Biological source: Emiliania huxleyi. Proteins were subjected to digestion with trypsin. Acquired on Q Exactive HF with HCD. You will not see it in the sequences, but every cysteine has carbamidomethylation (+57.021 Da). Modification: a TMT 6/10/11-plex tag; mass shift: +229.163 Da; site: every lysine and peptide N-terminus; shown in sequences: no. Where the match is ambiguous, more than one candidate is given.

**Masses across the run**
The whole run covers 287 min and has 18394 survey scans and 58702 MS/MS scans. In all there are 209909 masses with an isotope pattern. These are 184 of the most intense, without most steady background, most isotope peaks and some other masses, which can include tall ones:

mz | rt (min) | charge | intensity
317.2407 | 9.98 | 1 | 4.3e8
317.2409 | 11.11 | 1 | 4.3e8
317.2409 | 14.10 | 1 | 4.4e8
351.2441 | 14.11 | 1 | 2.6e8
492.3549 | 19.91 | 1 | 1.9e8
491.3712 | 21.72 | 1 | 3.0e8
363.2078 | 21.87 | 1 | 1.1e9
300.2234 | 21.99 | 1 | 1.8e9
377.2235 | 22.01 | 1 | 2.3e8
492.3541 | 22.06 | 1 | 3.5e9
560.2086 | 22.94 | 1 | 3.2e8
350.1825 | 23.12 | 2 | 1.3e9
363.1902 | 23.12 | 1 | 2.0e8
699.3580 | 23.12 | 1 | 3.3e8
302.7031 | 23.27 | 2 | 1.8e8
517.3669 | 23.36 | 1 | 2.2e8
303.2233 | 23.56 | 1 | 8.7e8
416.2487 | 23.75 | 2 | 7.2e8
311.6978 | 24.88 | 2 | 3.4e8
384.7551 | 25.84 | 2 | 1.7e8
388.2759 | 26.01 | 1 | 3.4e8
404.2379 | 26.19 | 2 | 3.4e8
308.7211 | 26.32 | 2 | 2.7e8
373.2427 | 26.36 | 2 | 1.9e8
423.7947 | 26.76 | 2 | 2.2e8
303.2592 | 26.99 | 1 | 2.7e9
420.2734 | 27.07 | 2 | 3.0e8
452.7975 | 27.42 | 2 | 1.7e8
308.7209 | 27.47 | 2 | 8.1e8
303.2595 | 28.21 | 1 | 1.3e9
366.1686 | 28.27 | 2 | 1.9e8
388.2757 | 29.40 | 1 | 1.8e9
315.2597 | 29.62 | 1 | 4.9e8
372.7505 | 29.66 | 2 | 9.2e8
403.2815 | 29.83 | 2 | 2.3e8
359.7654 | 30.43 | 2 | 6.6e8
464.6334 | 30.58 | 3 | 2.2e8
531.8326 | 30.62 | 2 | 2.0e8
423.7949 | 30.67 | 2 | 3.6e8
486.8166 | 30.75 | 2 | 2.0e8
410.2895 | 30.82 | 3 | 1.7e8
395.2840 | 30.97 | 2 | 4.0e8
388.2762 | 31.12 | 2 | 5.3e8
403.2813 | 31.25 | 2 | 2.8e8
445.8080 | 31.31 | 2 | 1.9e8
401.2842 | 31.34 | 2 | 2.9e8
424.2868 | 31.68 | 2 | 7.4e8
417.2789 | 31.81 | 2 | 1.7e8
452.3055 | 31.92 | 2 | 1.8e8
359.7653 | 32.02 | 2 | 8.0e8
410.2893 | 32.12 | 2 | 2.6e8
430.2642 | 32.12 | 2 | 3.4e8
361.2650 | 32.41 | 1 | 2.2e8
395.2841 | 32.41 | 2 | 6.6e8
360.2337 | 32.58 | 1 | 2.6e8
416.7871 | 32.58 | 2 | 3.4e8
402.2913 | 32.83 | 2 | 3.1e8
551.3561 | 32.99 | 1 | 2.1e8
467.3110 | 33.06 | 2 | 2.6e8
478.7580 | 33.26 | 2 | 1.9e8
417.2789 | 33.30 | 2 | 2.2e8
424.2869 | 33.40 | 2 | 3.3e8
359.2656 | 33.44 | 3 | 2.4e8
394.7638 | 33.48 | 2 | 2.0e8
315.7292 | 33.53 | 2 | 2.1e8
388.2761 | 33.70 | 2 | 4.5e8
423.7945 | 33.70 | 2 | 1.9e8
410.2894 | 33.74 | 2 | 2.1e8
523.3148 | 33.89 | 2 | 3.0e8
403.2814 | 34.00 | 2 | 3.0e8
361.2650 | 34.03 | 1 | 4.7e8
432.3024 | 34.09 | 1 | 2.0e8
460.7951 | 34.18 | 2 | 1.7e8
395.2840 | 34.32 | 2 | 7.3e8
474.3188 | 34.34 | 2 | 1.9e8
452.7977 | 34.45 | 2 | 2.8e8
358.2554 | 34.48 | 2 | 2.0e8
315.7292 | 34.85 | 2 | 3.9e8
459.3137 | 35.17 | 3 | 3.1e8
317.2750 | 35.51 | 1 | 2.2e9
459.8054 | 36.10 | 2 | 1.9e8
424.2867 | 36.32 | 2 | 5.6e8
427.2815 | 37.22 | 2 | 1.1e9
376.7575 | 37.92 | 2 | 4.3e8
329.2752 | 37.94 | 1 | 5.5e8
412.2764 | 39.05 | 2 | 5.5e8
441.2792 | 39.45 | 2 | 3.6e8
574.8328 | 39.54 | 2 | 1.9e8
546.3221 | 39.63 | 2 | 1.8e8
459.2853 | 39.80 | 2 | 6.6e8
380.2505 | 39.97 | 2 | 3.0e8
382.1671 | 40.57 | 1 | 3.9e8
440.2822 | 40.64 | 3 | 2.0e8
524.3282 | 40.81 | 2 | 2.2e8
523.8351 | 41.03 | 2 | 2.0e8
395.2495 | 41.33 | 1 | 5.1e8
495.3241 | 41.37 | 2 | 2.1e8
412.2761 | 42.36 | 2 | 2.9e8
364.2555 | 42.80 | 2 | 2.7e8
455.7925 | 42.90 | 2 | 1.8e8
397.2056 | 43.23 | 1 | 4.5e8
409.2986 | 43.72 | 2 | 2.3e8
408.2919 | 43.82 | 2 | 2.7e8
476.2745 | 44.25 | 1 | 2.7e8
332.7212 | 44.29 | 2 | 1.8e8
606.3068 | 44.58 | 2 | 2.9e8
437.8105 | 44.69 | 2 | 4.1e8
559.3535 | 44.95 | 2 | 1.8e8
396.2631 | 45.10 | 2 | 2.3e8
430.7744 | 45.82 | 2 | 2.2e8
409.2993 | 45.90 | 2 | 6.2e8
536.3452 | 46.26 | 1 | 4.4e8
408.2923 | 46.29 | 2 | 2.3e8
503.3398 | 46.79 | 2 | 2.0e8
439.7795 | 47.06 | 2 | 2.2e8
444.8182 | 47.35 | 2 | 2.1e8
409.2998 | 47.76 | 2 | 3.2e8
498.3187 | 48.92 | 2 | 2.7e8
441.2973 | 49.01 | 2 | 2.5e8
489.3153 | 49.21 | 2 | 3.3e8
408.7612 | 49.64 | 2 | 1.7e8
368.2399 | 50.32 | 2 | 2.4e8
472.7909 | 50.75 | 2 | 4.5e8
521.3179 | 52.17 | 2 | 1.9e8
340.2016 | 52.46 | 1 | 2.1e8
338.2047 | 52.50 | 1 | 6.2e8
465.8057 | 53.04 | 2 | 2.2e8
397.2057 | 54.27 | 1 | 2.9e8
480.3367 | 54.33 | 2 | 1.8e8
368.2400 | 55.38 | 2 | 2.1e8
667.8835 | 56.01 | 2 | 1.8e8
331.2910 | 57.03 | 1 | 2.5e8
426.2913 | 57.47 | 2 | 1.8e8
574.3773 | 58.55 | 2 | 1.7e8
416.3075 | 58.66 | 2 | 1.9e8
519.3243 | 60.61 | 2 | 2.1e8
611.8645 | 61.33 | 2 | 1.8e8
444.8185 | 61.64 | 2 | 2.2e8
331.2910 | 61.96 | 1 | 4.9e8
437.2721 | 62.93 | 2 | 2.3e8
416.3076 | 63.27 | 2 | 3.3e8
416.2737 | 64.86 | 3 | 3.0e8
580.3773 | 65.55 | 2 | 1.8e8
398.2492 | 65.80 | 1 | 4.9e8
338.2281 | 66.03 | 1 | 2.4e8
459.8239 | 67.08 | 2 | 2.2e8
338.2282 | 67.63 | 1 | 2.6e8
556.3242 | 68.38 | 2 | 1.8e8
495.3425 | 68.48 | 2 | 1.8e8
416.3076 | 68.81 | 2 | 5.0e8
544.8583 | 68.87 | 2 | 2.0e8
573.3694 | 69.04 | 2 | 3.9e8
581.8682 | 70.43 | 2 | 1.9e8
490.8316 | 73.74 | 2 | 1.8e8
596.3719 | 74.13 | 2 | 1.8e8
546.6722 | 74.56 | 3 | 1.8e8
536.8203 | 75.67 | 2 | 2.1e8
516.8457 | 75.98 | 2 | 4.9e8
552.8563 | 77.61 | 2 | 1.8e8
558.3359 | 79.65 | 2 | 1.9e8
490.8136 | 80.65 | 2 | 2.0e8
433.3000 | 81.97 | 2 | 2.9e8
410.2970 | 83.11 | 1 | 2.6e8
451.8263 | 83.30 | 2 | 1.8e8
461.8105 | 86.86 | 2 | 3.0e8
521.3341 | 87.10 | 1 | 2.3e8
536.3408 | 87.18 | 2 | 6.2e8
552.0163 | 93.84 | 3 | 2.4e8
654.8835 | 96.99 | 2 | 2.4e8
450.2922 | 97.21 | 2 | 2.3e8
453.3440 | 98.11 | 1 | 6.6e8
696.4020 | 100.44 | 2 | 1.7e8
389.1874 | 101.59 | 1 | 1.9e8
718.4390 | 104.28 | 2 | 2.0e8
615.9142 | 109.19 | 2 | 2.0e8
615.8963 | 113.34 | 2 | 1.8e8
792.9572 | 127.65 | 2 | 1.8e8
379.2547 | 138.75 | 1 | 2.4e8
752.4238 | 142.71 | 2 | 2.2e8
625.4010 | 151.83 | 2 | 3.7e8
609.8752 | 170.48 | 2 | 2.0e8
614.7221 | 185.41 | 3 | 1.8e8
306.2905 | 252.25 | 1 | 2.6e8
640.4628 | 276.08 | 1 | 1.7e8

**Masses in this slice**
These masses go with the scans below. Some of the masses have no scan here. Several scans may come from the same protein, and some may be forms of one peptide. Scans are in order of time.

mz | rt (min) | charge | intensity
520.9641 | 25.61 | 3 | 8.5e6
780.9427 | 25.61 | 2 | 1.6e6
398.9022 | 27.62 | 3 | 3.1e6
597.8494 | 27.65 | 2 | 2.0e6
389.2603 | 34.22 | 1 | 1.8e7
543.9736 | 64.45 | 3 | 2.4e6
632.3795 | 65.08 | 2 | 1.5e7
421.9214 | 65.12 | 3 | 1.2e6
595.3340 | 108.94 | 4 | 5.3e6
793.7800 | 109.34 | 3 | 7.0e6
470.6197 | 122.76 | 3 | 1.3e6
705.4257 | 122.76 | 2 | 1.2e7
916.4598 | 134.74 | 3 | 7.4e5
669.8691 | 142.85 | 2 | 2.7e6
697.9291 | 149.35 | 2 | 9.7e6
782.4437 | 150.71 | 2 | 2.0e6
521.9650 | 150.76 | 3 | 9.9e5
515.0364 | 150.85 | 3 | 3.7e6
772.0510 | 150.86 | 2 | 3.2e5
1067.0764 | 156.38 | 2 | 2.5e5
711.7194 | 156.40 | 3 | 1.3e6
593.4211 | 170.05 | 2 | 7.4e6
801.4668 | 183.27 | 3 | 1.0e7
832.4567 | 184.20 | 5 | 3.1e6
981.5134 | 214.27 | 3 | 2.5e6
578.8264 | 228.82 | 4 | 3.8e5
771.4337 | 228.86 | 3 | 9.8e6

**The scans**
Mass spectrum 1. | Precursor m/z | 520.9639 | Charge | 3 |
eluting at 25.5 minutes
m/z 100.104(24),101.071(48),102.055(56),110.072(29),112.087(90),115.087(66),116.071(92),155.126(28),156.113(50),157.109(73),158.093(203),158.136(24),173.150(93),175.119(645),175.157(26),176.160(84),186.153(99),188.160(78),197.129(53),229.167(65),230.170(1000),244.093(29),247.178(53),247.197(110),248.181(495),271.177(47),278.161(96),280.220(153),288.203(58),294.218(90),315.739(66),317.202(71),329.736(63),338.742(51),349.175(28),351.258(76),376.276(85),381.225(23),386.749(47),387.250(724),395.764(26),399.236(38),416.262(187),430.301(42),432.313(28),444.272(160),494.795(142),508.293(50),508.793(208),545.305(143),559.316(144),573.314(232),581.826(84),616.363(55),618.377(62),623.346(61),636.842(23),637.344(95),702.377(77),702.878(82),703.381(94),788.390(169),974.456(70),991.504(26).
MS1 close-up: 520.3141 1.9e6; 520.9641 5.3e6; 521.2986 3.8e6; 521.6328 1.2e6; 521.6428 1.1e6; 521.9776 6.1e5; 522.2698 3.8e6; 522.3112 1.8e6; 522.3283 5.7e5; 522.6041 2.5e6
Ranking:
#1 KADNEEQLR [confident]
Source protein: Acetyl-CoA carboxylase (EHUX00137_LOCUS42096, A0A7S3X210)
Marked peaks:
175.119 → y1
288.203 → y2
416.262 → y3
545.305 → y4
788.390 → y6
974.456 → y8
294.218 → b1^2
329.736 → b2^2
387.250 → b3^2
444.272 → b4^2
508.793 → b5^2
573.314 → b6^2
637.344 → b7^2
157.109 → y1-H2O
158.093 → y1-NH3
271.177 → y2-NH3
399.236 → y3-NH3
244.093 → NE internal
101.071 → immonium Q
102.055 → immonium E
112.087 → immonium R-NH3
230.170 → whole tag

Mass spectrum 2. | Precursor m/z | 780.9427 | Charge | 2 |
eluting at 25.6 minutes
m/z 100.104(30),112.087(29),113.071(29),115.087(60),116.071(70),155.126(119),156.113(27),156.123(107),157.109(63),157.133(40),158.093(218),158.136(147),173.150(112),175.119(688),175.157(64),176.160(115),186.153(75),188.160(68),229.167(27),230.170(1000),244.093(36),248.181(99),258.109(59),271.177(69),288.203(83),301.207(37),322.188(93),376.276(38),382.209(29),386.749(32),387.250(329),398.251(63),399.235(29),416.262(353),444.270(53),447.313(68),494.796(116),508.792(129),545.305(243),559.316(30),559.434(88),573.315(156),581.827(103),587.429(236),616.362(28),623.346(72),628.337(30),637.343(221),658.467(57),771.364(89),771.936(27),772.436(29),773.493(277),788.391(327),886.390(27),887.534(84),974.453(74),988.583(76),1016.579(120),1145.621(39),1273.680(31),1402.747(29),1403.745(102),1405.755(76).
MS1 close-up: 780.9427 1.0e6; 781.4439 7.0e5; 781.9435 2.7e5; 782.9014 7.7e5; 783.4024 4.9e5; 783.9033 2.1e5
Same neutral mass as scan 1, in a different charge state and at about the same time. The peaks in common include scan 1's b6^2, b7^2, y1, y2, y3, y4, y6 and y8.
Ranking:
#1 KADNEEQLR [confident]
Source protein: Acetyl-CoA carboxylase (EHUX00137_LOCUS42096, A0A7S3X210)
Marked peaks:
175.119 → y1
288.203 → y2
416.262 → y3
545.305 → y4
788.391 → y6
974.453 → y8
587.429 → b1
658.467 → b2
773.493 → b3
887.534 → b4
444.270 → b4^2
1016.579 → b5
508.792 → b5^2
1145.621 → b6
573.315 → b6^2
1273.680 → b7
637.343 → b7^2
157.109 → y1-H2O
158.093 → y1-NH3
271.177 → y2-NH3
398.251 → y3-H2O
399.235 → y3-NH3
771.364 → y6-NH3
886.390 → y7-NH3
628.337 → b7-H2O^2
559.434 → a1
988.583 → a5
771.936 → parent-H2O^2
772.436 → parent-NH3^2
244.093 → NE internal
258.109 → EQ internal
112.087 → immonium R-NH3
230.170 → whole tag

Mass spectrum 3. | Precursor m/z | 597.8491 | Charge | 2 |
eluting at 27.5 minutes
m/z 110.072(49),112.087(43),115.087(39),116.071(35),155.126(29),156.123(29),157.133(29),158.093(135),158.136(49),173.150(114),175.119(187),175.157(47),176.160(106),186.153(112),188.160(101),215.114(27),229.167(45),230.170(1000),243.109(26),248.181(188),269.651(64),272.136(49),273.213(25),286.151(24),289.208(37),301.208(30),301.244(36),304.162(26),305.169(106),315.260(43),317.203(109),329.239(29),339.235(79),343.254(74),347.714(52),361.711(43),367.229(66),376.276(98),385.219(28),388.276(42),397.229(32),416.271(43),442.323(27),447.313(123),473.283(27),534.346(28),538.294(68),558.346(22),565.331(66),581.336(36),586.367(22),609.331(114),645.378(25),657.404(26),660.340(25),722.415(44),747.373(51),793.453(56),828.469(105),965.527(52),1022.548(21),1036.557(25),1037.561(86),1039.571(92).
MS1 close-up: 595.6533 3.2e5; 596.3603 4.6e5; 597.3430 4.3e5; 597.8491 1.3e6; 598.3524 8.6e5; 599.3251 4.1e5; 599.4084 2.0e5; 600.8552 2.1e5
Ranking:
#1 HGNAIALGGR [confident]
Source protein: Acetyl-CoA carboxylase (EHUX00137_LOCUS42096, A0A7S3X210)
Marked peaks:
175.119 → y1
473.283 → y5
586.367 → y6
657.404 → y7
828.469 → y9
367.229 → b1
538.294 → b3
609.331 → b4
722.415 → b5
361.711 → b5^2
793.453 → b6
397.229 → b6^2
158.093 → y1-NH3
215.114 → y2-NH3
272.136 → y3-NH3
385.219 → y4-NH3
339.235 → a1
581.336 → a4
243.109 → GNA internal
110.072 → immonium H
112.087 → immonium R-NH3
230.170 → whole tag

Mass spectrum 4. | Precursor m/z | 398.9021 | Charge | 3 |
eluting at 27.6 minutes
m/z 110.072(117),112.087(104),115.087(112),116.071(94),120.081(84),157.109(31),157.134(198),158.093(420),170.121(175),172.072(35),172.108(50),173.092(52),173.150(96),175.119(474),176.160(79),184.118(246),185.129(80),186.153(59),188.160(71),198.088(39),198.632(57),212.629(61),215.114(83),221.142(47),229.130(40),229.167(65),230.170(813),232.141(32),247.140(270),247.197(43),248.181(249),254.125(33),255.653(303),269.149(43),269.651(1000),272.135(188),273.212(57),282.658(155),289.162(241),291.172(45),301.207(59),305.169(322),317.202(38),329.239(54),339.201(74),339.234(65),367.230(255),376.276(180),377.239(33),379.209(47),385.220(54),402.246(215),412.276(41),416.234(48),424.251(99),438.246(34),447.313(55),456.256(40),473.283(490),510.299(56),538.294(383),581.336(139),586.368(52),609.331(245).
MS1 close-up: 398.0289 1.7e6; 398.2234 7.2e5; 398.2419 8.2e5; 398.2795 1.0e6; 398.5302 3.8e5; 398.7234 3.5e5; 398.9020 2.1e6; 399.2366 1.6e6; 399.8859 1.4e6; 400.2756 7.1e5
The same neutral mass as scan 3, in a different charge state and at about the same time. Recurring here: scan 3's b1, b3, b4, y1, y5 and y6.
Ranking:
#1 HGNAIALGGR [confident]
Source protein: Acetyl-CoA carboxylase (EHUX00137_LOCUS42096, A0A7S3X210)
Marked peaks:
175.119 → y1
232.141 → y2
289.162 → y3
402.246 → y4
473.283 → y5
586.368 → y6
367.230 → b1
184.118 → b1^2
424.251 → b2
212.629 → b2^2
538.294 → b3
269.651 → b3^2
609.331 → b4
305.169 → b4^2
157.109 → y1-H2O
158.093 → y1-NH3
215.114 → y2-NH3
272.135 → y3-NH3
385.220 → y4-NH3
456.256 → y5-NH3
339.234 → a1
510.299 → a3
581.336 → a4
157.134 → AI-CO internal
172.072 → GN internal
185.129 → AI internal
110.072 → immonium H
112.087 → immonium R-NH3
230.170 → whole tag

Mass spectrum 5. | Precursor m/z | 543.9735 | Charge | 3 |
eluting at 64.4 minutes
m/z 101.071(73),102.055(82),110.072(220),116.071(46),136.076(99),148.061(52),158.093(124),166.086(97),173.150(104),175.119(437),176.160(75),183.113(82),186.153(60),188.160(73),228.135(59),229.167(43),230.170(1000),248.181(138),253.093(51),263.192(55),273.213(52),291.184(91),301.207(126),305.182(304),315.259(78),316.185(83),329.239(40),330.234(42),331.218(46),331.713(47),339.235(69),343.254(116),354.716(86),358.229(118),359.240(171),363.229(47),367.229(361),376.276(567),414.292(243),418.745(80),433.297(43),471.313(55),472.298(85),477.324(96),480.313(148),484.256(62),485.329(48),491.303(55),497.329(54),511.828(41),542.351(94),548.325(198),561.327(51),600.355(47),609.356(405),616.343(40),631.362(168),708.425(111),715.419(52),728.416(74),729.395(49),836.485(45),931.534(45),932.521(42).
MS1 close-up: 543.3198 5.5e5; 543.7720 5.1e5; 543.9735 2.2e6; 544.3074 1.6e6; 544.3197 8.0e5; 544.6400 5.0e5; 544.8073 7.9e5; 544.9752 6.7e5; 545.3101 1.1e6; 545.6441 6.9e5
Ranking:
#1 HLEVQVM[Oxidation]GDK [confident]
Source protein: Acetyl-CoA carboxylase (EHUX00137_LOCUS42096, A0A7S3X210)
Marked peaks:
376.276 → y1
491.303 → y2
548.325 → y3
367.229 → b1
480.313 → b2
609.356 → b3
305.182 → b3^2
708.425 → b4
354.716 → b4^2
836.485 → b5
418.745 → b5^2
631.362 → y4-CH4SO
339.235 → a1
101.071 → immonium Q
102.055 → immonium E
110.072 → immonium H
230.170 → whole tag

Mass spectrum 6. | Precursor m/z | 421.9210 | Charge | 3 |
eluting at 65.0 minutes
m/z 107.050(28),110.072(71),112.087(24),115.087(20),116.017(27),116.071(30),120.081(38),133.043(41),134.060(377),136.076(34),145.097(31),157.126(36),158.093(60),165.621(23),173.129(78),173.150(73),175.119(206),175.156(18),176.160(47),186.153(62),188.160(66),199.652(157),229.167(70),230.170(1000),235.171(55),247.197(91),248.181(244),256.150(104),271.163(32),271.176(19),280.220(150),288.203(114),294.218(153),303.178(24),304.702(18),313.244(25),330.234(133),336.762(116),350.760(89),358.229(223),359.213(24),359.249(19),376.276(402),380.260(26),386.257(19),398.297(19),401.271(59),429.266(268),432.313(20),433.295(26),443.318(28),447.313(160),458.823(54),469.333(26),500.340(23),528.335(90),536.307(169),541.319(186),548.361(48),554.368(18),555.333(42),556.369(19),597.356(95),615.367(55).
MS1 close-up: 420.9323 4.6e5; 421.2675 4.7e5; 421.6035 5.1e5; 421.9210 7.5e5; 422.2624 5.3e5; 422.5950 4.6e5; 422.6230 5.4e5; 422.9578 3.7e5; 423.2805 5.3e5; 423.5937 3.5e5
Ranking:
#1 QAVSLCK [confident]
Source protein: Acetyl-CoA carboxylase (EHUX00137_LOCUS42096, A0A7S3X210)
Marked peaks:
376.276 → y1
536.307 → y2
358.229 → b1
429.266 → b2
528.335 → b3
615.367 → b4
359.249 → y1-NH3
597.356 → b4-H2O
330.234 → a1
401.271 → a2
500.340 → a3
133.043 → immonium C(cam)
230.170 → whole tag

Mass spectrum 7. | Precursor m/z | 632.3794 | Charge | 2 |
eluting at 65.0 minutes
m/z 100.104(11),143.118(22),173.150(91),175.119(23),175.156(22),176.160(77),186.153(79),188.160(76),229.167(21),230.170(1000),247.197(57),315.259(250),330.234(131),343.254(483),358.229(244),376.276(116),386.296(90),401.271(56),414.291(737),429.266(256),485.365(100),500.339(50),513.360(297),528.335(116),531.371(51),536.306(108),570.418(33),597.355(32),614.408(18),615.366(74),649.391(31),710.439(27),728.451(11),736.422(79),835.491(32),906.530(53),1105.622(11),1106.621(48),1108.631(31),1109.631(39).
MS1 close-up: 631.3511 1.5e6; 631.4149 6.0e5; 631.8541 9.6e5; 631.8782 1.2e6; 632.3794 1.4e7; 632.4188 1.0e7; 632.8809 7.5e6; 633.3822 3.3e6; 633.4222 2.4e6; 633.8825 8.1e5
The same neutral mass as scan 6, in a different charge state and at about the same time. Shared peaks include scan 6's b1, b2, b3, b4, y1 and y2.
Ranking:
#1 QAVSLCK [confident]
Source protein: Acetyl-CoA carboxylase (EHUX00137_LOCUS42096, A0A7S3X210)
Marked peaks:
376.276 → y1
536.306 → y2
649.391 → y3
736.422 → y4
835.491 → y5
906.530 → y6
358.229 → b1
429.266 → b2
528.335 → b3
615.366 → b4
728.451 → b5
597.355 → b4-H2O
710.439 → b5-H2O
330.234 → a1
401.271 → a2
500.339 → a3
230.170 → whole tag

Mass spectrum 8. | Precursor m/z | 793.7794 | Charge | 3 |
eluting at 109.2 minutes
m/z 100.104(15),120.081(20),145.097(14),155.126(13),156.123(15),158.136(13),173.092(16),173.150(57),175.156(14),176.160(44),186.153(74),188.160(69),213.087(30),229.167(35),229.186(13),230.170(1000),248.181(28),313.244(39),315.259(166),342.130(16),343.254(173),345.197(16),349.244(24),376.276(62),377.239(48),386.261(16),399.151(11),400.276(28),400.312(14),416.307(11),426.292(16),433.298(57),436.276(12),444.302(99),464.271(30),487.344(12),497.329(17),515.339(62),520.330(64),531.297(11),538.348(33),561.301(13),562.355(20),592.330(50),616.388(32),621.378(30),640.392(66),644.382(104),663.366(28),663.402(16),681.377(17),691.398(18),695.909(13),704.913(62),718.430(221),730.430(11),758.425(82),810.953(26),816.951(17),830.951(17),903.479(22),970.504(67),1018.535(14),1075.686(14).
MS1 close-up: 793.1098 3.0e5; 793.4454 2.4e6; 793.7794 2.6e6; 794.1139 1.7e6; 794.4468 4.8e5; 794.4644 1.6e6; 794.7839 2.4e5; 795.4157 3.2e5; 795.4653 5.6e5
Ranking:
#1 ITAENPDEGFKPTSGK picked at isotope +1 [confident]
Source protein: Acetyl-CoA carboxylase (EHUX00137_LOCUS42096, A0A7S3X210)
Marked peaks:
376.276 → y1
433.298 → y2
520.330 → y3
621.378 → y4
718.430 → y5
1075.686 → y6
538.348 → y6^2
640.392 → y8^2
704.913 → y9^2
810.953 → y11^2
1018.535 → y15^2
343.254 → b1
444.302 → b2
515.339 → b3
644.382 → b4
758.425 → b5
970.504 → b7
830.951 → b11^2
695.909 → y9-H2O^2
426.292 → b2-H2O
497.329 → b3-H2O
315.259 → a1
416.307 → a2
487.344 → a3
616.388 → a4
730.430 → a5
145.097 → TA-CO internal
173.092 → TA internal
213.087 → PD internal
342.130 → PDE internal
399.151 → PDEG internal
562.355 → GFK internal
691.398 → EGFK internal
903.479 → PDEGFK internal
120.081 → immonium F
230.170 → whole tag

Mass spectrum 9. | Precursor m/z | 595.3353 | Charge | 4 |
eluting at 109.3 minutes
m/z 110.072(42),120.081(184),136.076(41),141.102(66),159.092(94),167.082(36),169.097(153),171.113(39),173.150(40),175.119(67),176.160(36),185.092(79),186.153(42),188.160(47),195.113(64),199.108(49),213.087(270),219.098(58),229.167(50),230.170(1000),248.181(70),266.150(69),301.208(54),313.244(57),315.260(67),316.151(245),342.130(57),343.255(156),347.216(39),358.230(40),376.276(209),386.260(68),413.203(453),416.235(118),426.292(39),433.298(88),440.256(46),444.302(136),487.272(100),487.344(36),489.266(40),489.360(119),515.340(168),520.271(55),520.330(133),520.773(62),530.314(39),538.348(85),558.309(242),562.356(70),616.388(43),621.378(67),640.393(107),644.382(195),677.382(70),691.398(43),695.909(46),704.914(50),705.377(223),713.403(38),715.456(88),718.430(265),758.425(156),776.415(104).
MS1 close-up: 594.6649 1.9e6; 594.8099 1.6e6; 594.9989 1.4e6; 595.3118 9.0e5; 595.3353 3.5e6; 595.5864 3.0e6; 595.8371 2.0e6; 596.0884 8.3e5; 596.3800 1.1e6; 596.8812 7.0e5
Ranking:
#1 ITAENPDEGFKPTSGK [confident]
Source protein: Acetyl-CoA carboxylase (EHUX00137_LOCUS42096, A0A7S3X210)
Marked peaks:
376.276 → y1
433.298 → y2
520.330 → y3
621.378 → y4
718.430 → y5
538.348 → y6^2
640.393 → y8^2
704.914 → y9^2
343.255 → b1
444.302 → b2
515.340 → b3
644.382 → b4
758.425 → b5
695.909 → y9-H2O^2
426.292 → b2-H2O
315.260 → a1
487.344 → a3
616.388 → a4
342.130 → PDE internal
562.356 → GFK internal
691.398 → EGFK internal
120.081 → immonium F
230.170 → whole tag

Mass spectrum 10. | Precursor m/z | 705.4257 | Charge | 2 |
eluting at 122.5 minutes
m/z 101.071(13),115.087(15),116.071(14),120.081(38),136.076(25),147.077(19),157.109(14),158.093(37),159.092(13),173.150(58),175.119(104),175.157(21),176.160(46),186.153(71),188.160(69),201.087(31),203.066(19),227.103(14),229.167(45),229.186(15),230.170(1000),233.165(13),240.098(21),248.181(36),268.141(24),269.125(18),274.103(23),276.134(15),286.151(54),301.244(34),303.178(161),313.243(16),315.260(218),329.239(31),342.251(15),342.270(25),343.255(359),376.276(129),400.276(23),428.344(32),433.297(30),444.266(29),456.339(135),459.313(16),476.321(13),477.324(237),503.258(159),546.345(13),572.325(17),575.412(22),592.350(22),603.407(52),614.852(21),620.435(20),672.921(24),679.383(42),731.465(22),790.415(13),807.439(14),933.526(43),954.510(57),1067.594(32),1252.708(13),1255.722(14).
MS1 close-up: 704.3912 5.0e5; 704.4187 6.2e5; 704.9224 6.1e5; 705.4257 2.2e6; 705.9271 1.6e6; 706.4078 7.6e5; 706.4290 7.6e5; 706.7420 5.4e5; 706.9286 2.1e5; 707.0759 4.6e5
Ranking:
#1 IIFQSDTK [confident]
Source protein: Acetyl-CoA carboxylase (EHUX00137_LOCUS42096, A0A7S3X210)
Marked peaks:
376.276 → y1
477.324 → y2
592.350 → y3
679.383 → y4
807.439 → y5
954.510 → y6
1067.594 → y7
343.255 → b1
456.339 → b2
603.407 → b3
731.465 → b4
933.526 → b6
459.313 → y2-H2O
790.415 → y5-NH3
315.260 → a1
428.344 → a2
575.412 → a3
101.071 → immonium Q
120.081 → immonium F
230.170 → whole tag

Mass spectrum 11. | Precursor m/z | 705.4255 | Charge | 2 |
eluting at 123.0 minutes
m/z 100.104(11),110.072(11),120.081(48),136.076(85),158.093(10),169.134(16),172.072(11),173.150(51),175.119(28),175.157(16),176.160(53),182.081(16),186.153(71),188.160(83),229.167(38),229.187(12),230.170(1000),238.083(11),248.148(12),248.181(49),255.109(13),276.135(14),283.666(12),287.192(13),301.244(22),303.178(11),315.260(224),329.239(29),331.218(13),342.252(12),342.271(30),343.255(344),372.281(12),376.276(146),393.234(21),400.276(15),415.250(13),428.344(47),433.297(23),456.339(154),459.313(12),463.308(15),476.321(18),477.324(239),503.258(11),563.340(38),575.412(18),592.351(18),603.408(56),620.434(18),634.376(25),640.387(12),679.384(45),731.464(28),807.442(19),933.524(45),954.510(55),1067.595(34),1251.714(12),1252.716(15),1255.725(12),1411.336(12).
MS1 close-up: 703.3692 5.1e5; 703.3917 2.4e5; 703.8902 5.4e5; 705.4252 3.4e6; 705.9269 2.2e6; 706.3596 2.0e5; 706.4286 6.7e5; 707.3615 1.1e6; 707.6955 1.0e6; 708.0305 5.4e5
Same precursor as scan 10. Recurring here: that scan's b6, y1, y2, y3, y4, y5, y6 and y7.
Ranking:
#1 IIFQSDTK [confident]
Source protein: Acetyl-CoA carboxylase (EHUX00137_LOCUS42096, A0A7S3X210)
Marked peaks:
376.276 → y1
477.324 → y2
592.351 → y3
679.384 → y4
807.442 → y5
954.510 → y6
1067.595 → y7
343.255 → b1
456.339 → b2
603.408 → b3
731.464 → b4
933.524 → b6
459.313 → y2-H2O
315.260 → a1
428.344 → a2
575.412 → a3
276.135 → FQ internal
120.081 → immonium F
230.170 → whole tag

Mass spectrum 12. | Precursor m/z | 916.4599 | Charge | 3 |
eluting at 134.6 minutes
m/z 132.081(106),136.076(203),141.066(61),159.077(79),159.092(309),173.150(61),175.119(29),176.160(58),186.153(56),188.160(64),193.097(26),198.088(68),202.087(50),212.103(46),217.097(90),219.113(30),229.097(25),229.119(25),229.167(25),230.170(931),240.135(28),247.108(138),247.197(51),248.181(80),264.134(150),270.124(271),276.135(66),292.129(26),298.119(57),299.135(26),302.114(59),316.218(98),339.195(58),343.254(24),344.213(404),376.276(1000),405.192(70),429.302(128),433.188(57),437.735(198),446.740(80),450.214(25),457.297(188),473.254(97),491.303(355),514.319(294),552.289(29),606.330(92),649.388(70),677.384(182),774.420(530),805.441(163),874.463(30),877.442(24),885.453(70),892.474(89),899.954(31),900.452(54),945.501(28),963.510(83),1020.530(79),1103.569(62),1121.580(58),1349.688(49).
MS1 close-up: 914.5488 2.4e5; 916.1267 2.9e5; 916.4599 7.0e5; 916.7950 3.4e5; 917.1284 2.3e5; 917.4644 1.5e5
Ranking:
#1 NIGYQSAGTVEWM[Oxidation]YQPADDK [probable]
Source protein: Acetyl-CoA carboxylase (EHUX00137_LOCUS42096, A0A7S3X210)
Marked peaks:
376.276 → y1
491.303 → y2
606.330 → y3
774.420 → y5
344.213 → b1
457.297 → b2
514.319 → b3
677.384 → b4
805.441 → b5
892.474 → b6
963.510 → b7
1020.530 → b8
1121.580 → b9
1349.688 → b11
885.453 → y6-NH3
874.463 → b6-H2O
945.501 → b7-H2O
1103.569 → b9-H2O
316.218 → a1
429.302 → a2
649.388 → a4
141.066 → SA-H2O internal
159.077 → SA internal
229.119 → VE internal
264.134 → YQ-CO internal
292.129 → YQ internal
136.076 → immonium Y
159.092 → immonium W
230.170 → whole tag

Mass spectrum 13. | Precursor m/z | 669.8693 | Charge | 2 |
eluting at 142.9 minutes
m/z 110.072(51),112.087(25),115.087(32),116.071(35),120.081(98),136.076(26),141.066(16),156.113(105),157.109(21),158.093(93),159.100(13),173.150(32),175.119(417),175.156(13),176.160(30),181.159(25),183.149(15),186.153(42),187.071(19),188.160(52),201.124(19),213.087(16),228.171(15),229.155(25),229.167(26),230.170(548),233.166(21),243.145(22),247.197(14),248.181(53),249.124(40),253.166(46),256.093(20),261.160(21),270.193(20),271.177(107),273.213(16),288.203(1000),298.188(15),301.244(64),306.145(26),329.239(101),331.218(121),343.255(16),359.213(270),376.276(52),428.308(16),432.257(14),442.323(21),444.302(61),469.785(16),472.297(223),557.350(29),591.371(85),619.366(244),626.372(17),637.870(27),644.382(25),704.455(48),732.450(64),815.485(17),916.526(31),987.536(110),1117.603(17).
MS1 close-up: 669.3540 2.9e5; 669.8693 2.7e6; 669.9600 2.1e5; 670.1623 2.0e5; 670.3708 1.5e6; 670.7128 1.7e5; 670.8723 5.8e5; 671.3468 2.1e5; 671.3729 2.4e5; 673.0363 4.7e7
Ranking:
#1 ELFIM[Oxidation]GDIR [confident]
Source protein: Acetyl-CoA carboxylase (EHUX00137_LOCUS42096, A0A7S3X210)
Marked peaks:
175.119 → y1
288.203 → y2
359.213 → b1
472.297 → b2
619.366 → b3
732.450 → b4
157.109 → y1-H2O
158.093 → y1-NH3
270.193 → y2-H2O
271.177 → y2-NH3
916.526 → y8-CH4SO
815.485 → b5-CH4SO
987.536 → b7-CH4SO
331.218 → a1
444.302 → a2
591.371 → a3
704.455 → a4
637.870 → parent-CH4SO^2
233.166 → LF-CO internal
261.160 → LF internal
112.087 → immonium R-NH3
120.081 → immonium F
230.170 → whole tag

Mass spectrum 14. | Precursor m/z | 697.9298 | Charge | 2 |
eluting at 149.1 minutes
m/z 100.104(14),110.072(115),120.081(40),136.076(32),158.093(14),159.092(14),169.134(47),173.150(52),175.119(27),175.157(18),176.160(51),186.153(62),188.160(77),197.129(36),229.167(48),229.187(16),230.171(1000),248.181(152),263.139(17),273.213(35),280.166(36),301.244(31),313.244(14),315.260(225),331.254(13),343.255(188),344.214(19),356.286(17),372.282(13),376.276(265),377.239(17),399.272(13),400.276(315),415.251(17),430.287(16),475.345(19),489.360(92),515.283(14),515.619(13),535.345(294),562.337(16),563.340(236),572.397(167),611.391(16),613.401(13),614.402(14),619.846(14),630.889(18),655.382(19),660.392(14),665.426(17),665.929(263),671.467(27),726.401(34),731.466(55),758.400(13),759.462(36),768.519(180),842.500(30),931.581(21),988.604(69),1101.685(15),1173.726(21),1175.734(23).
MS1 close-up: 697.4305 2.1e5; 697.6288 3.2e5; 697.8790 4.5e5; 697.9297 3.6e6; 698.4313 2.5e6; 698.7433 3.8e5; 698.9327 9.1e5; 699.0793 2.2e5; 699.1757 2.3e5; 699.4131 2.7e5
Ranking:
#1 IGYPVM[Oxidation]LK [confident]
Source protein: Acetyl-CoA carboxylase (EHUX00137_LOCUS42096, A0A7S3X210)
Marked peaks:
376.276 → y1
489.360 → y2
343.255 → b1
400.276 → b2
563.340 → b3
660.392 → b4
759.462 → b5
572.397 → y3-CH4SO
671.467 → y4-CH4SO
768.519 → y5-CH4SO
931.581 → y6-CH4SO
988.604 → y7-CH4SO
842.500 → b6-CH4SO
315.260 → a1
372.282 → a2
535.345 → a3
731.466 → a5
665.929 → parent-CH4SO^2
136.076 → immonium Y
230.171 → whole tag

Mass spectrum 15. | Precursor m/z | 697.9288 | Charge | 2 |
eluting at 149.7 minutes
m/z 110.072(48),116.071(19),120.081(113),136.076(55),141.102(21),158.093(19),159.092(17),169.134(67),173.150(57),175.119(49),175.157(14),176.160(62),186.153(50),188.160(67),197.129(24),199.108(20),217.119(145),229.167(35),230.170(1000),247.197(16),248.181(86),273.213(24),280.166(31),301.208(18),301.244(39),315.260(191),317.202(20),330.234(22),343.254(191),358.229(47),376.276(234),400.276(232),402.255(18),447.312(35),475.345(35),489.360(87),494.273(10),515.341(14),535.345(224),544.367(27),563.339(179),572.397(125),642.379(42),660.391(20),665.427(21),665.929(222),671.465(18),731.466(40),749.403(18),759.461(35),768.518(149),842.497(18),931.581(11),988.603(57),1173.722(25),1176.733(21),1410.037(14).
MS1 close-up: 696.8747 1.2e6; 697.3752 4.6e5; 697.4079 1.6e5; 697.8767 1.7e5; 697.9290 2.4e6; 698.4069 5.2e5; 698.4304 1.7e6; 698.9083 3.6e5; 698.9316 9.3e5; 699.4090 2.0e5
Same precursor as scan 14. Recurring here: scan 14's b1, b2, b3, b4, b5, y1 and y2.
Ranking:
#1 IGYPVM[Oxidation]LK [confident]
Source protein: Acetyl-CoA carboxylase (EHUX00137_LOCUS42096, A0A7S3X210)
Marked peaks:
376.276 → y1
489.360 → y2
343.254 → b1
400.276 → b2
563.339 → b3
660.391 → b4
759.461 → b5
572.397 → y3-CH4SO
671.465 → y4-CH4SO
768.518 → y5-CH4SO
931.581 → y6-CH4SO
988.603 → y7-CH4SO
642.379 → b4-H2O
842.497 → b6-CH4SO
315.260 → a1
535.345 → a3
731.466 → a5
665.929 → parent-CH4SO^2
136.076 → immonium Y
230.170 → whole tag

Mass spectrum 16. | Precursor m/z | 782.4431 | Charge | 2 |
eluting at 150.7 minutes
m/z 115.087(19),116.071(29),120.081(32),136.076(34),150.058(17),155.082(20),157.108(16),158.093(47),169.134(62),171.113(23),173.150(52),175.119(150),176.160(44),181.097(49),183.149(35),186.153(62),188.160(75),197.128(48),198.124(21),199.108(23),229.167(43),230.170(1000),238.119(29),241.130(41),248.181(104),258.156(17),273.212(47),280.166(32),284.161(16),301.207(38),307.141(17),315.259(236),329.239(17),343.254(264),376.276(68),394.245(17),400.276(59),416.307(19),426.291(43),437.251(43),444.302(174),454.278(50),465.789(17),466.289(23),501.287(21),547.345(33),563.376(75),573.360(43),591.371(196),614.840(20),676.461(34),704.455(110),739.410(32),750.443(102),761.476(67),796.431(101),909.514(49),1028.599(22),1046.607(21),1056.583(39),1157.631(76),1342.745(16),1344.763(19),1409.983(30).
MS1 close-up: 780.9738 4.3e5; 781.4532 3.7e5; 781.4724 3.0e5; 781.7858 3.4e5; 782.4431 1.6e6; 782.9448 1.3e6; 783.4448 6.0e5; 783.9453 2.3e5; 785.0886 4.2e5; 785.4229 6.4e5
Ranking:
#1 ITFIGPTSPVM[Oxidation]R [confident]
Source protein: Acetyl-CoA carboxylase (EHUX00137_LOCUS42096, A0A7S3X210)
Marked peaks:
175.119 → y1
343.254 → b1
444.302 → b2
591.371 → b3
704.455 → b4
761.476 → b5
1046.607 → b8
157.108 → y1-H2O
158.093 → y1-NH3
258.156 → y2-CH4SO
454.278 → y4-CH4SO
739.410 → y7-CH4SO
796.431 → y8-CH4SO
909.514 → y9-CH4SO
1056.583 → y10-CH4SO
1157.631 → y11-CH4SO
426.291 → b2-H2O
573.360 → b3-H2O
1028.599 → b8-H2O
315.259 → a1
416.307 → a2
563.376 → a3
676.461 → a4
750.443 → parent-CH4SO^2
284.161 → SPV internal
120.081 → immonium F
230.170 → whole tag

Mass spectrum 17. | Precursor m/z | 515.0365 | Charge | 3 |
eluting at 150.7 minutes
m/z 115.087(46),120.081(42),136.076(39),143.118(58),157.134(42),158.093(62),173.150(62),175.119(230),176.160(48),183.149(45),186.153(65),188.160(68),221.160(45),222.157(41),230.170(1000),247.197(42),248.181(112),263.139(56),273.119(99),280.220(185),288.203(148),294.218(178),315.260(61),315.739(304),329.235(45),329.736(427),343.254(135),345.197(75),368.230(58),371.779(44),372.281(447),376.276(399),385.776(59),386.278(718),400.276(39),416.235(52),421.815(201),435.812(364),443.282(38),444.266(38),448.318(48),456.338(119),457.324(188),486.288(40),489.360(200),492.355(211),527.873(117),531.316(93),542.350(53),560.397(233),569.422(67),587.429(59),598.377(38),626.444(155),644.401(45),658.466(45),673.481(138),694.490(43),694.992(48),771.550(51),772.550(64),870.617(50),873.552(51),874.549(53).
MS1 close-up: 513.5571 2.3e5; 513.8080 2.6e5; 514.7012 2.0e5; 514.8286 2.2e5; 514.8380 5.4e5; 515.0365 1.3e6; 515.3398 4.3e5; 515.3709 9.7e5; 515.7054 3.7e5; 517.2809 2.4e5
Ranking:
#1 KALVLALK [confident]
Source protein: Acetyl-CoA carboxylase (EHUX00137_LOCUS42096, A0A7S3X210)
Marked peaks:
376.276 → y1
489.360 → y2
560.397 → y3
673.481 → y4
772.550 → y5
587.429 → b1
294.218 → b1^2
658.466 → b2
329.736 → b2^2
771.550 → b3
386.278 → b3^2
870.617 → b4
435.812 → b4^2
492.355 → b5^2
527.873 → b6^2
230.170 → whole tag

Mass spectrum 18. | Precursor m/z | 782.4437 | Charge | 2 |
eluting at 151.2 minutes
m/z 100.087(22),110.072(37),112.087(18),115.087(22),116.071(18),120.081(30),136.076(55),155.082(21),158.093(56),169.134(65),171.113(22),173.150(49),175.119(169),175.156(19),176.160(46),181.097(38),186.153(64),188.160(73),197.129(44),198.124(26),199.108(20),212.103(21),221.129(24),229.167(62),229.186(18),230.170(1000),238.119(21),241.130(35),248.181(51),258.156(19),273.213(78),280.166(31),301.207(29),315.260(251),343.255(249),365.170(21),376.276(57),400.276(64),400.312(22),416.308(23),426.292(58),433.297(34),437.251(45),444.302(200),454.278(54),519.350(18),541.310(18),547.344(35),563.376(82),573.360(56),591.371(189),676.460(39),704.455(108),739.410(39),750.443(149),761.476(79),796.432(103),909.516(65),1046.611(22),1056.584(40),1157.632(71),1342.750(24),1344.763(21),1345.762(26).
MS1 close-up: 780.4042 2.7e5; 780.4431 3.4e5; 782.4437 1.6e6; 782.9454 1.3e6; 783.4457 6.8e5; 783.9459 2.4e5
Same precursor as scan 16. The peaks in common include that scan's b1, b2, b3, b4, b5, b8 and y1.
Ranking:
#1 ITFIGPTSPVM[Oxidation]R [confident]
Source protein: Acetyl-CoA carboxylase (EHUX00137_LOCUS42096, A0A7S3X210)
Marked peaks:
175.119 → y1
343.255 → b1
444.302 → b2
591.371 → b3
704.455 → b4
761.476 → b5
1046.611 → b8
158.093 → y1-NH3
258.156 → y2-CH4SO
454.278 → y4-CH4SO
541.310 → y5-CH4SO
739.410 → y7-CH4SO
796.432 → y8-CH4SO
909.516 → y9-CH4SO
1056.584 → y10-CH4SO
1157.632 → y11-CH4SO
426.292 → b2-H2O
573.360 → b3-H2O
315.260 → a1
416.308 → a2
563.376 → a3
676.460 → a4
750.443 → parent-CH4SO^2
112.087 → immonium R-NH3
120.081 → immonium F
230.170 → whole tag

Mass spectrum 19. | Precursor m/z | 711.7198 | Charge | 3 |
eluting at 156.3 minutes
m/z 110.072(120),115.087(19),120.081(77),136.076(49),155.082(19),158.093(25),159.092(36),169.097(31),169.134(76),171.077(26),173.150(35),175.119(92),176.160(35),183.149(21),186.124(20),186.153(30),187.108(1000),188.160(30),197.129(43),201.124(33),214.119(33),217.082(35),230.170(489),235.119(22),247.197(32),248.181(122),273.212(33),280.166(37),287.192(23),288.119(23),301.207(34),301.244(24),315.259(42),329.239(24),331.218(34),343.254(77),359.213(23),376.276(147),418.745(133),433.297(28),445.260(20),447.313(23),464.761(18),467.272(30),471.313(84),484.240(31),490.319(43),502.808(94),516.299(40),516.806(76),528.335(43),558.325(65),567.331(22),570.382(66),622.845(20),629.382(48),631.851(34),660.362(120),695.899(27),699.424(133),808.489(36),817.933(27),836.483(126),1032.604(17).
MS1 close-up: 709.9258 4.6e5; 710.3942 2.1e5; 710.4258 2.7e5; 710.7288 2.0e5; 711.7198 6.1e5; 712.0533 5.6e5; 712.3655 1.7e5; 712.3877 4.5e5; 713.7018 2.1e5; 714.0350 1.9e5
Ranking:
#1 LQVEHPVTEGVTDVNVPA [confident]
Source protein: Acetyl-CoA carboxylase (EHUX00137_LOCUS42096, A0A7S3X210)
Marked peaks:
187.108 → y2
343.254 → b1
471.313 → b2
570.382 → b3
699.424 → b4
836.483 → b5
418.745 → b5^2
467.272 → b6^2
1032.604 → b7
516.806 → b7^2
567.331 → b8^2
631.851 → b9^2
660.362 → b10^2
817.933 → b13^2
169.097 → y2-H2O
558.325 → b8-H2O^2
622.845 → b9-H2O^2
315.259 → a1
808.489 → a5
169.134 → PV-CO internal
186.124 → VN-CO internal
197.129 → PV internal
201.124 → VT internal
214.119 → VN internal
217.082 → TD internal
235.119 → HP internal
288.119 → TEG internal
484.240 → PVTEG internal
110.072 → immonium H
230.170 → whole tag

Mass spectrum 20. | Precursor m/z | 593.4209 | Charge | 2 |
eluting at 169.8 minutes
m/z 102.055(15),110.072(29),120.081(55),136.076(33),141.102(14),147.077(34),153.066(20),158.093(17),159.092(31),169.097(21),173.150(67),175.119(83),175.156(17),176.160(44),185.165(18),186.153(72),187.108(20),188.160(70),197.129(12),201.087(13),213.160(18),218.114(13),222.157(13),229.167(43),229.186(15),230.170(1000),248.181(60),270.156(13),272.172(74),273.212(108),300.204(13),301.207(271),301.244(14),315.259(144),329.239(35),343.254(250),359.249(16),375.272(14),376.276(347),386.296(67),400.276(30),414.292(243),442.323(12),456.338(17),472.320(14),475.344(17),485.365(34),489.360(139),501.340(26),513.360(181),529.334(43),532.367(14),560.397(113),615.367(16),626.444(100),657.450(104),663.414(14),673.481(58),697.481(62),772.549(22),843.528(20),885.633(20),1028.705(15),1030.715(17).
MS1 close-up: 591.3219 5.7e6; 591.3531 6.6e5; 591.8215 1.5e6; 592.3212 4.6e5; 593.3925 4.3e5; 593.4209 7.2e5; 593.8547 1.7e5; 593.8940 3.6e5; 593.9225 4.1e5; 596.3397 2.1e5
Compared with scan 17, this peptide measures about 357.26 Da lighter. The peaks in common include that scan's y1, y2, y3, y4 and y5. Shifted by that mass: that scan's b2 to 301.207 (b1 here), b3 to 414.292 (b2 here), b4 to 513.360 (b3 here).
Ranking:
#1 ALVLALK [confident]
Source protein: Acetyl-CoA carboxylase (EHUX00137_LOCUS42096, A0A7S3X210)
Marked peaks:
376.276 → y1
489.360 → y2
560.397 → y3
673.481 → y4
772.549 → y5
885.633 → y6
301.207 → b1
414.292 → b2
513.360 → b3
626.444 → b4
697.481 → b5
359.249 → y1-NH3
273.212 → a1
386.296 → a2
485.365 → a3
230.170 → whole tag

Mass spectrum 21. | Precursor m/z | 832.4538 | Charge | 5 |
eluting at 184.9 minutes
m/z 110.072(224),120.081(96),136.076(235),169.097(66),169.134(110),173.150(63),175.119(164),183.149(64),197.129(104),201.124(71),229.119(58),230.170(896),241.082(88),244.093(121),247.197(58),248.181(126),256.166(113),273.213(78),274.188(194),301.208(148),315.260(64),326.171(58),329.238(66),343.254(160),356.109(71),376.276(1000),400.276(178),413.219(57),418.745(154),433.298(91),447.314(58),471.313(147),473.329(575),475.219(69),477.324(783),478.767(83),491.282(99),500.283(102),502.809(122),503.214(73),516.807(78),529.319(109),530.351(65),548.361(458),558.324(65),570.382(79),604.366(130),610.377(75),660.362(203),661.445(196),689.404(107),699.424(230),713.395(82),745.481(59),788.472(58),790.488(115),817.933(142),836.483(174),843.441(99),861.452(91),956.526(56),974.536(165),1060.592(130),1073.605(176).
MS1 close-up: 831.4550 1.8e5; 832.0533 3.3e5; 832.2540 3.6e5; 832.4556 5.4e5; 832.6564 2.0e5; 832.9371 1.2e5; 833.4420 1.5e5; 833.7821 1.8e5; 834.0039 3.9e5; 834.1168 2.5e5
Ranking:
#1 LQVEHPVTEGVTDVNVPATQLHIAM[Oxidation]GIPLHNVPEVR picked at isotope +3 [probable]
Source protein: Acetyl-CoA carboxylase (EHUX00137_LOCUS42096, A0A7S3X210)
Marked peaks:
175.119 → y1
274.188 → y2
500.283 → y4
713.395 → y6
1060.592 → y9
343.254 → b1
471.313 → b2
570.382 → b3
699.424 → b4
836.483 → b5
418.745 → b5^2
516.807 → b7^2
660.362 → b10^2
817.933 → b13^2
558.324 → b8-H2O^2
315.260 → a1
326.171 → VPE internal
110.072 → immonium H
230.170 → whole tag

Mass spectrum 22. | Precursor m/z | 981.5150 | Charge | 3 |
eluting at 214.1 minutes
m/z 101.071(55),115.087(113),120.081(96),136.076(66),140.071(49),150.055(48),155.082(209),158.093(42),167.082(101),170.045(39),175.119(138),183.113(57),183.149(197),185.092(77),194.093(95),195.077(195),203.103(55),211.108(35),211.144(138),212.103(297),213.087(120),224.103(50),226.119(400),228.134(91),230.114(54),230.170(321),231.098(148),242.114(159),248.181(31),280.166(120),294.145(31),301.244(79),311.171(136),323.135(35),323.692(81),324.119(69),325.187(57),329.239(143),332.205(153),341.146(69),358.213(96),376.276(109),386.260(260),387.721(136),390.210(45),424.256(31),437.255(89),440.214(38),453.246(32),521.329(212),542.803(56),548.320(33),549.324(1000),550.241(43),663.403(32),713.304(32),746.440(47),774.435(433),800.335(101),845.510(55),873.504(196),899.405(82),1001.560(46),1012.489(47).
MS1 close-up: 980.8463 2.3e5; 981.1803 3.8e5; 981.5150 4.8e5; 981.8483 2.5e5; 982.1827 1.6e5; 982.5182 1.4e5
Ranking:
#1 VGYPQVQTEVPGSPIFLVSYCSGAR picked at isotope +2 [confident]
Source protein: Acetyl-CoA carboxylase (EHUX00137_LOCUS42096, A0A7S3X210)
Marked peaks:
175.119 → y1
390.210 → y4
550.241 → y5
713.304 → y6
800.335 → y7
899.405 → y8
1012.489 → y9
329.239 → b1
386.260 → b2
549.324 → b3
774.435 → b5
873.504 → b6
1001.560 → b7
158.093 → y1-NH3
301.244 → a1
521.329 → a3
746.440 → a5
845.510 → a6
224.103 → PGS-H2O internal
242.114 → PGS internal
325.187 → PQV internal
358.213 → PIF internal
453.246 → PQVQ internal
101.071 → immonium Q
120.081 → immonium F
136.076 → immonium Y
230.170 → whole tag

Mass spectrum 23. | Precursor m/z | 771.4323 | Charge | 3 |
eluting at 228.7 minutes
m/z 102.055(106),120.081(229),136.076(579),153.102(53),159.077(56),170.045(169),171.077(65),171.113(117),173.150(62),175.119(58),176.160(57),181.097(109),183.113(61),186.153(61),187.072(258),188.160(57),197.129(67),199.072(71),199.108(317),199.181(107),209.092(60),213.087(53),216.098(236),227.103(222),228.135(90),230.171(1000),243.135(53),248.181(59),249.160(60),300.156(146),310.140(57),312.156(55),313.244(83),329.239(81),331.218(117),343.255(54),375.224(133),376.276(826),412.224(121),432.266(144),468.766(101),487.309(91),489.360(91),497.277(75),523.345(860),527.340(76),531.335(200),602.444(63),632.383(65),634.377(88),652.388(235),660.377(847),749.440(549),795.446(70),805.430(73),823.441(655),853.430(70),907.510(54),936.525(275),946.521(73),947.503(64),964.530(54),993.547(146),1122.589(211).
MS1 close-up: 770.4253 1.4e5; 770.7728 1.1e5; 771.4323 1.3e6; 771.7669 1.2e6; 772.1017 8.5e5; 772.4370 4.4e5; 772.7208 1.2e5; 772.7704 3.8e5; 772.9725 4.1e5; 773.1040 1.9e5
Ranking:
#1 TTVEYLGELLNTPEFK [confident]
Source protein: Acetyl-CoA carboxylase (EHUX00137_LOCUS42096, A0A7S3X210)
Marked peaks:
376.276 → y1
523.345 → y2
652.388 → y3
749.440 → y4
375.224 → y4^2
964.530 → y6
331.218 → b1
432.266 → b2
531.335 → b3
660.377 → b4
823.441 → b5
936.525 → b6
993.547 → b7
1122.589 → b8
634.377 → y3-H2O
946.521 → y6-H2O
947.503 → y6-NH3
805.430 → b5-H2O
632.383 → a4
795.446 → a5
159.077 → GE-CO internal
171.113 → LG internal
181.097 → TP-H2O internal
187.072 → GE internal
199.108 → TP internal
209.092 → PE-H2O internal
216.098 → NT internal
227.103 → PE internal
228.135 → LN internal
243.135 → EL internal
300.156 → LGE internal
102.055 → immonium E
120.081 → immonium F
136.076 → immonium Y
230.171 → whole tag

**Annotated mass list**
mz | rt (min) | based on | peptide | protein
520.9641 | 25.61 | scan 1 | KADNEEQLR | Acetyl-CoA carboxylase (A0A7S3X210)
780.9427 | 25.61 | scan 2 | KADNEEQLR | Acetyl-CoA carboxylase (A0A7S3X210)
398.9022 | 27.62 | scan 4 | HGNAIALGGR | Acetyl-CoA carboxylase (A0A7S3X210)
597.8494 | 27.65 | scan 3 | HGNAIALGGR | Acetyl-CoA carboxylase (A0A7S3X210)
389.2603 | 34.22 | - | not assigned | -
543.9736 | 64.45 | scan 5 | HLEVQVM[Oxidation]GDK | Acetyl-CoA carboxylase (A0A7S3X210)
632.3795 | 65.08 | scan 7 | QAVSLCK | Acetyl-CoA carboxylase (A0A7S3X210)
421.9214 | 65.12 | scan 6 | QAVSLCK | Acetyl-CoA carboxylase (A0A7S3X210)
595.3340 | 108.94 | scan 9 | ITAENPDEGFKPTSGK | Acetyl-CoA carboxylase (A0A7S3X210)
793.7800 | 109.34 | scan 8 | ITAENPDEGFKPTSGK picked at isotope +1 | Acetyl-CoA carboxylase (A0A7S3X210)
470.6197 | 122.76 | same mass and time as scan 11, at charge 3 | IIFQSDTK | Acetyl-CoA carboxylase (A0A7S3X210)
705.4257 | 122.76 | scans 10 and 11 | IIFQSDTK | Acetyl-CoA carboxylase (A0A7S3X210)
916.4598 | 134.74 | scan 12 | NIGYQSAGTVEWM[Oxidation]YQPADDK | Acetyl-CoA carboxylase (A0A7S3X210)
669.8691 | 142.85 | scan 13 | ELFIM[Oxidation]GDIR | Acetyl-CoA carboxylase (A0A7S3X210)
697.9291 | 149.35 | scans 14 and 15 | IGYPVM[Oxidation]LK | Acetyl-CoA carboxylase (A0A7S3X210)
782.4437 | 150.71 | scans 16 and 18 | ITFIGPTSPVM[Oxidation]R | Acetyl-CoA carboxylase (A0A7S3X210)
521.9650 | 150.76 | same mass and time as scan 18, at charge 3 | ITFIGPTSPVM[Oxidation]R | Acetyl-CoA carboxylase (A0A7S3X210)
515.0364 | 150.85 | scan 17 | KALVLALK | Acetyl-CoA carboxylase (A0A7S3X210)
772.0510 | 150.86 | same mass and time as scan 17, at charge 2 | KALVLALK | Acetyl-CoA carboxylase (A0A7S3X210)
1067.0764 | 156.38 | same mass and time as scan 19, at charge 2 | LQVEHPVTEGVTDVNVPA | Acetyl-CoA carboxylase (A0A7S3X210)
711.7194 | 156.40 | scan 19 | LQVEHPVTEGVTDVNVPA | Acetyl-CoA carboxylase (A0A7S3X210)
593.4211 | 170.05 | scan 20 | ALVLALK | Acetyl-CoA carboxylase (A0A7S3X210)
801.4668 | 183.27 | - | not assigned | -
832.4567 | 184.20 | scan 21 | LQVEHPVTEGVTDVNVPATQLHIAM[Oxidation]GIPLHNVPEVR picked at isotope +3 | Acetyl-CoA carboxylase (A0A7S3X210)
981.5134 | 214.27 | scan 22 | VGYPQVQTEVPGSPIFLVSYCSGAR picked at isotope +2 | Acetyl-CoA carboxylase (A0A7S3X210)
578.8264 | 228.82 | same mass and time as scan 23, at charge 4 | TTVEYLGELLNTPEFK | Acetyl-CoA carboxylase (A0A7S3X210)
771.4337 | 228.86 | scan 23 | TTVEYLGELLNTPEFK | Acetyl-CoA carboxylase (A0A7S3X210)

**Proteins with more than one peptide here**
- Scans 1, 2, 3, 4, 5, 6, 7, 8, 9, 10, 11, 12, 13, 14, 15, 16, 17, 18, 19, 20, 21, 22 and 23: 16 peptides of Acetyl-CoA carboxylase (EHUX00137_LOCUS42096, A0A7S3X210). These scans cover residues 215-226, 286-293, 305-358, 389-415, 425-460, 493-508, 512-519 and 555-587 of its 2008 residues.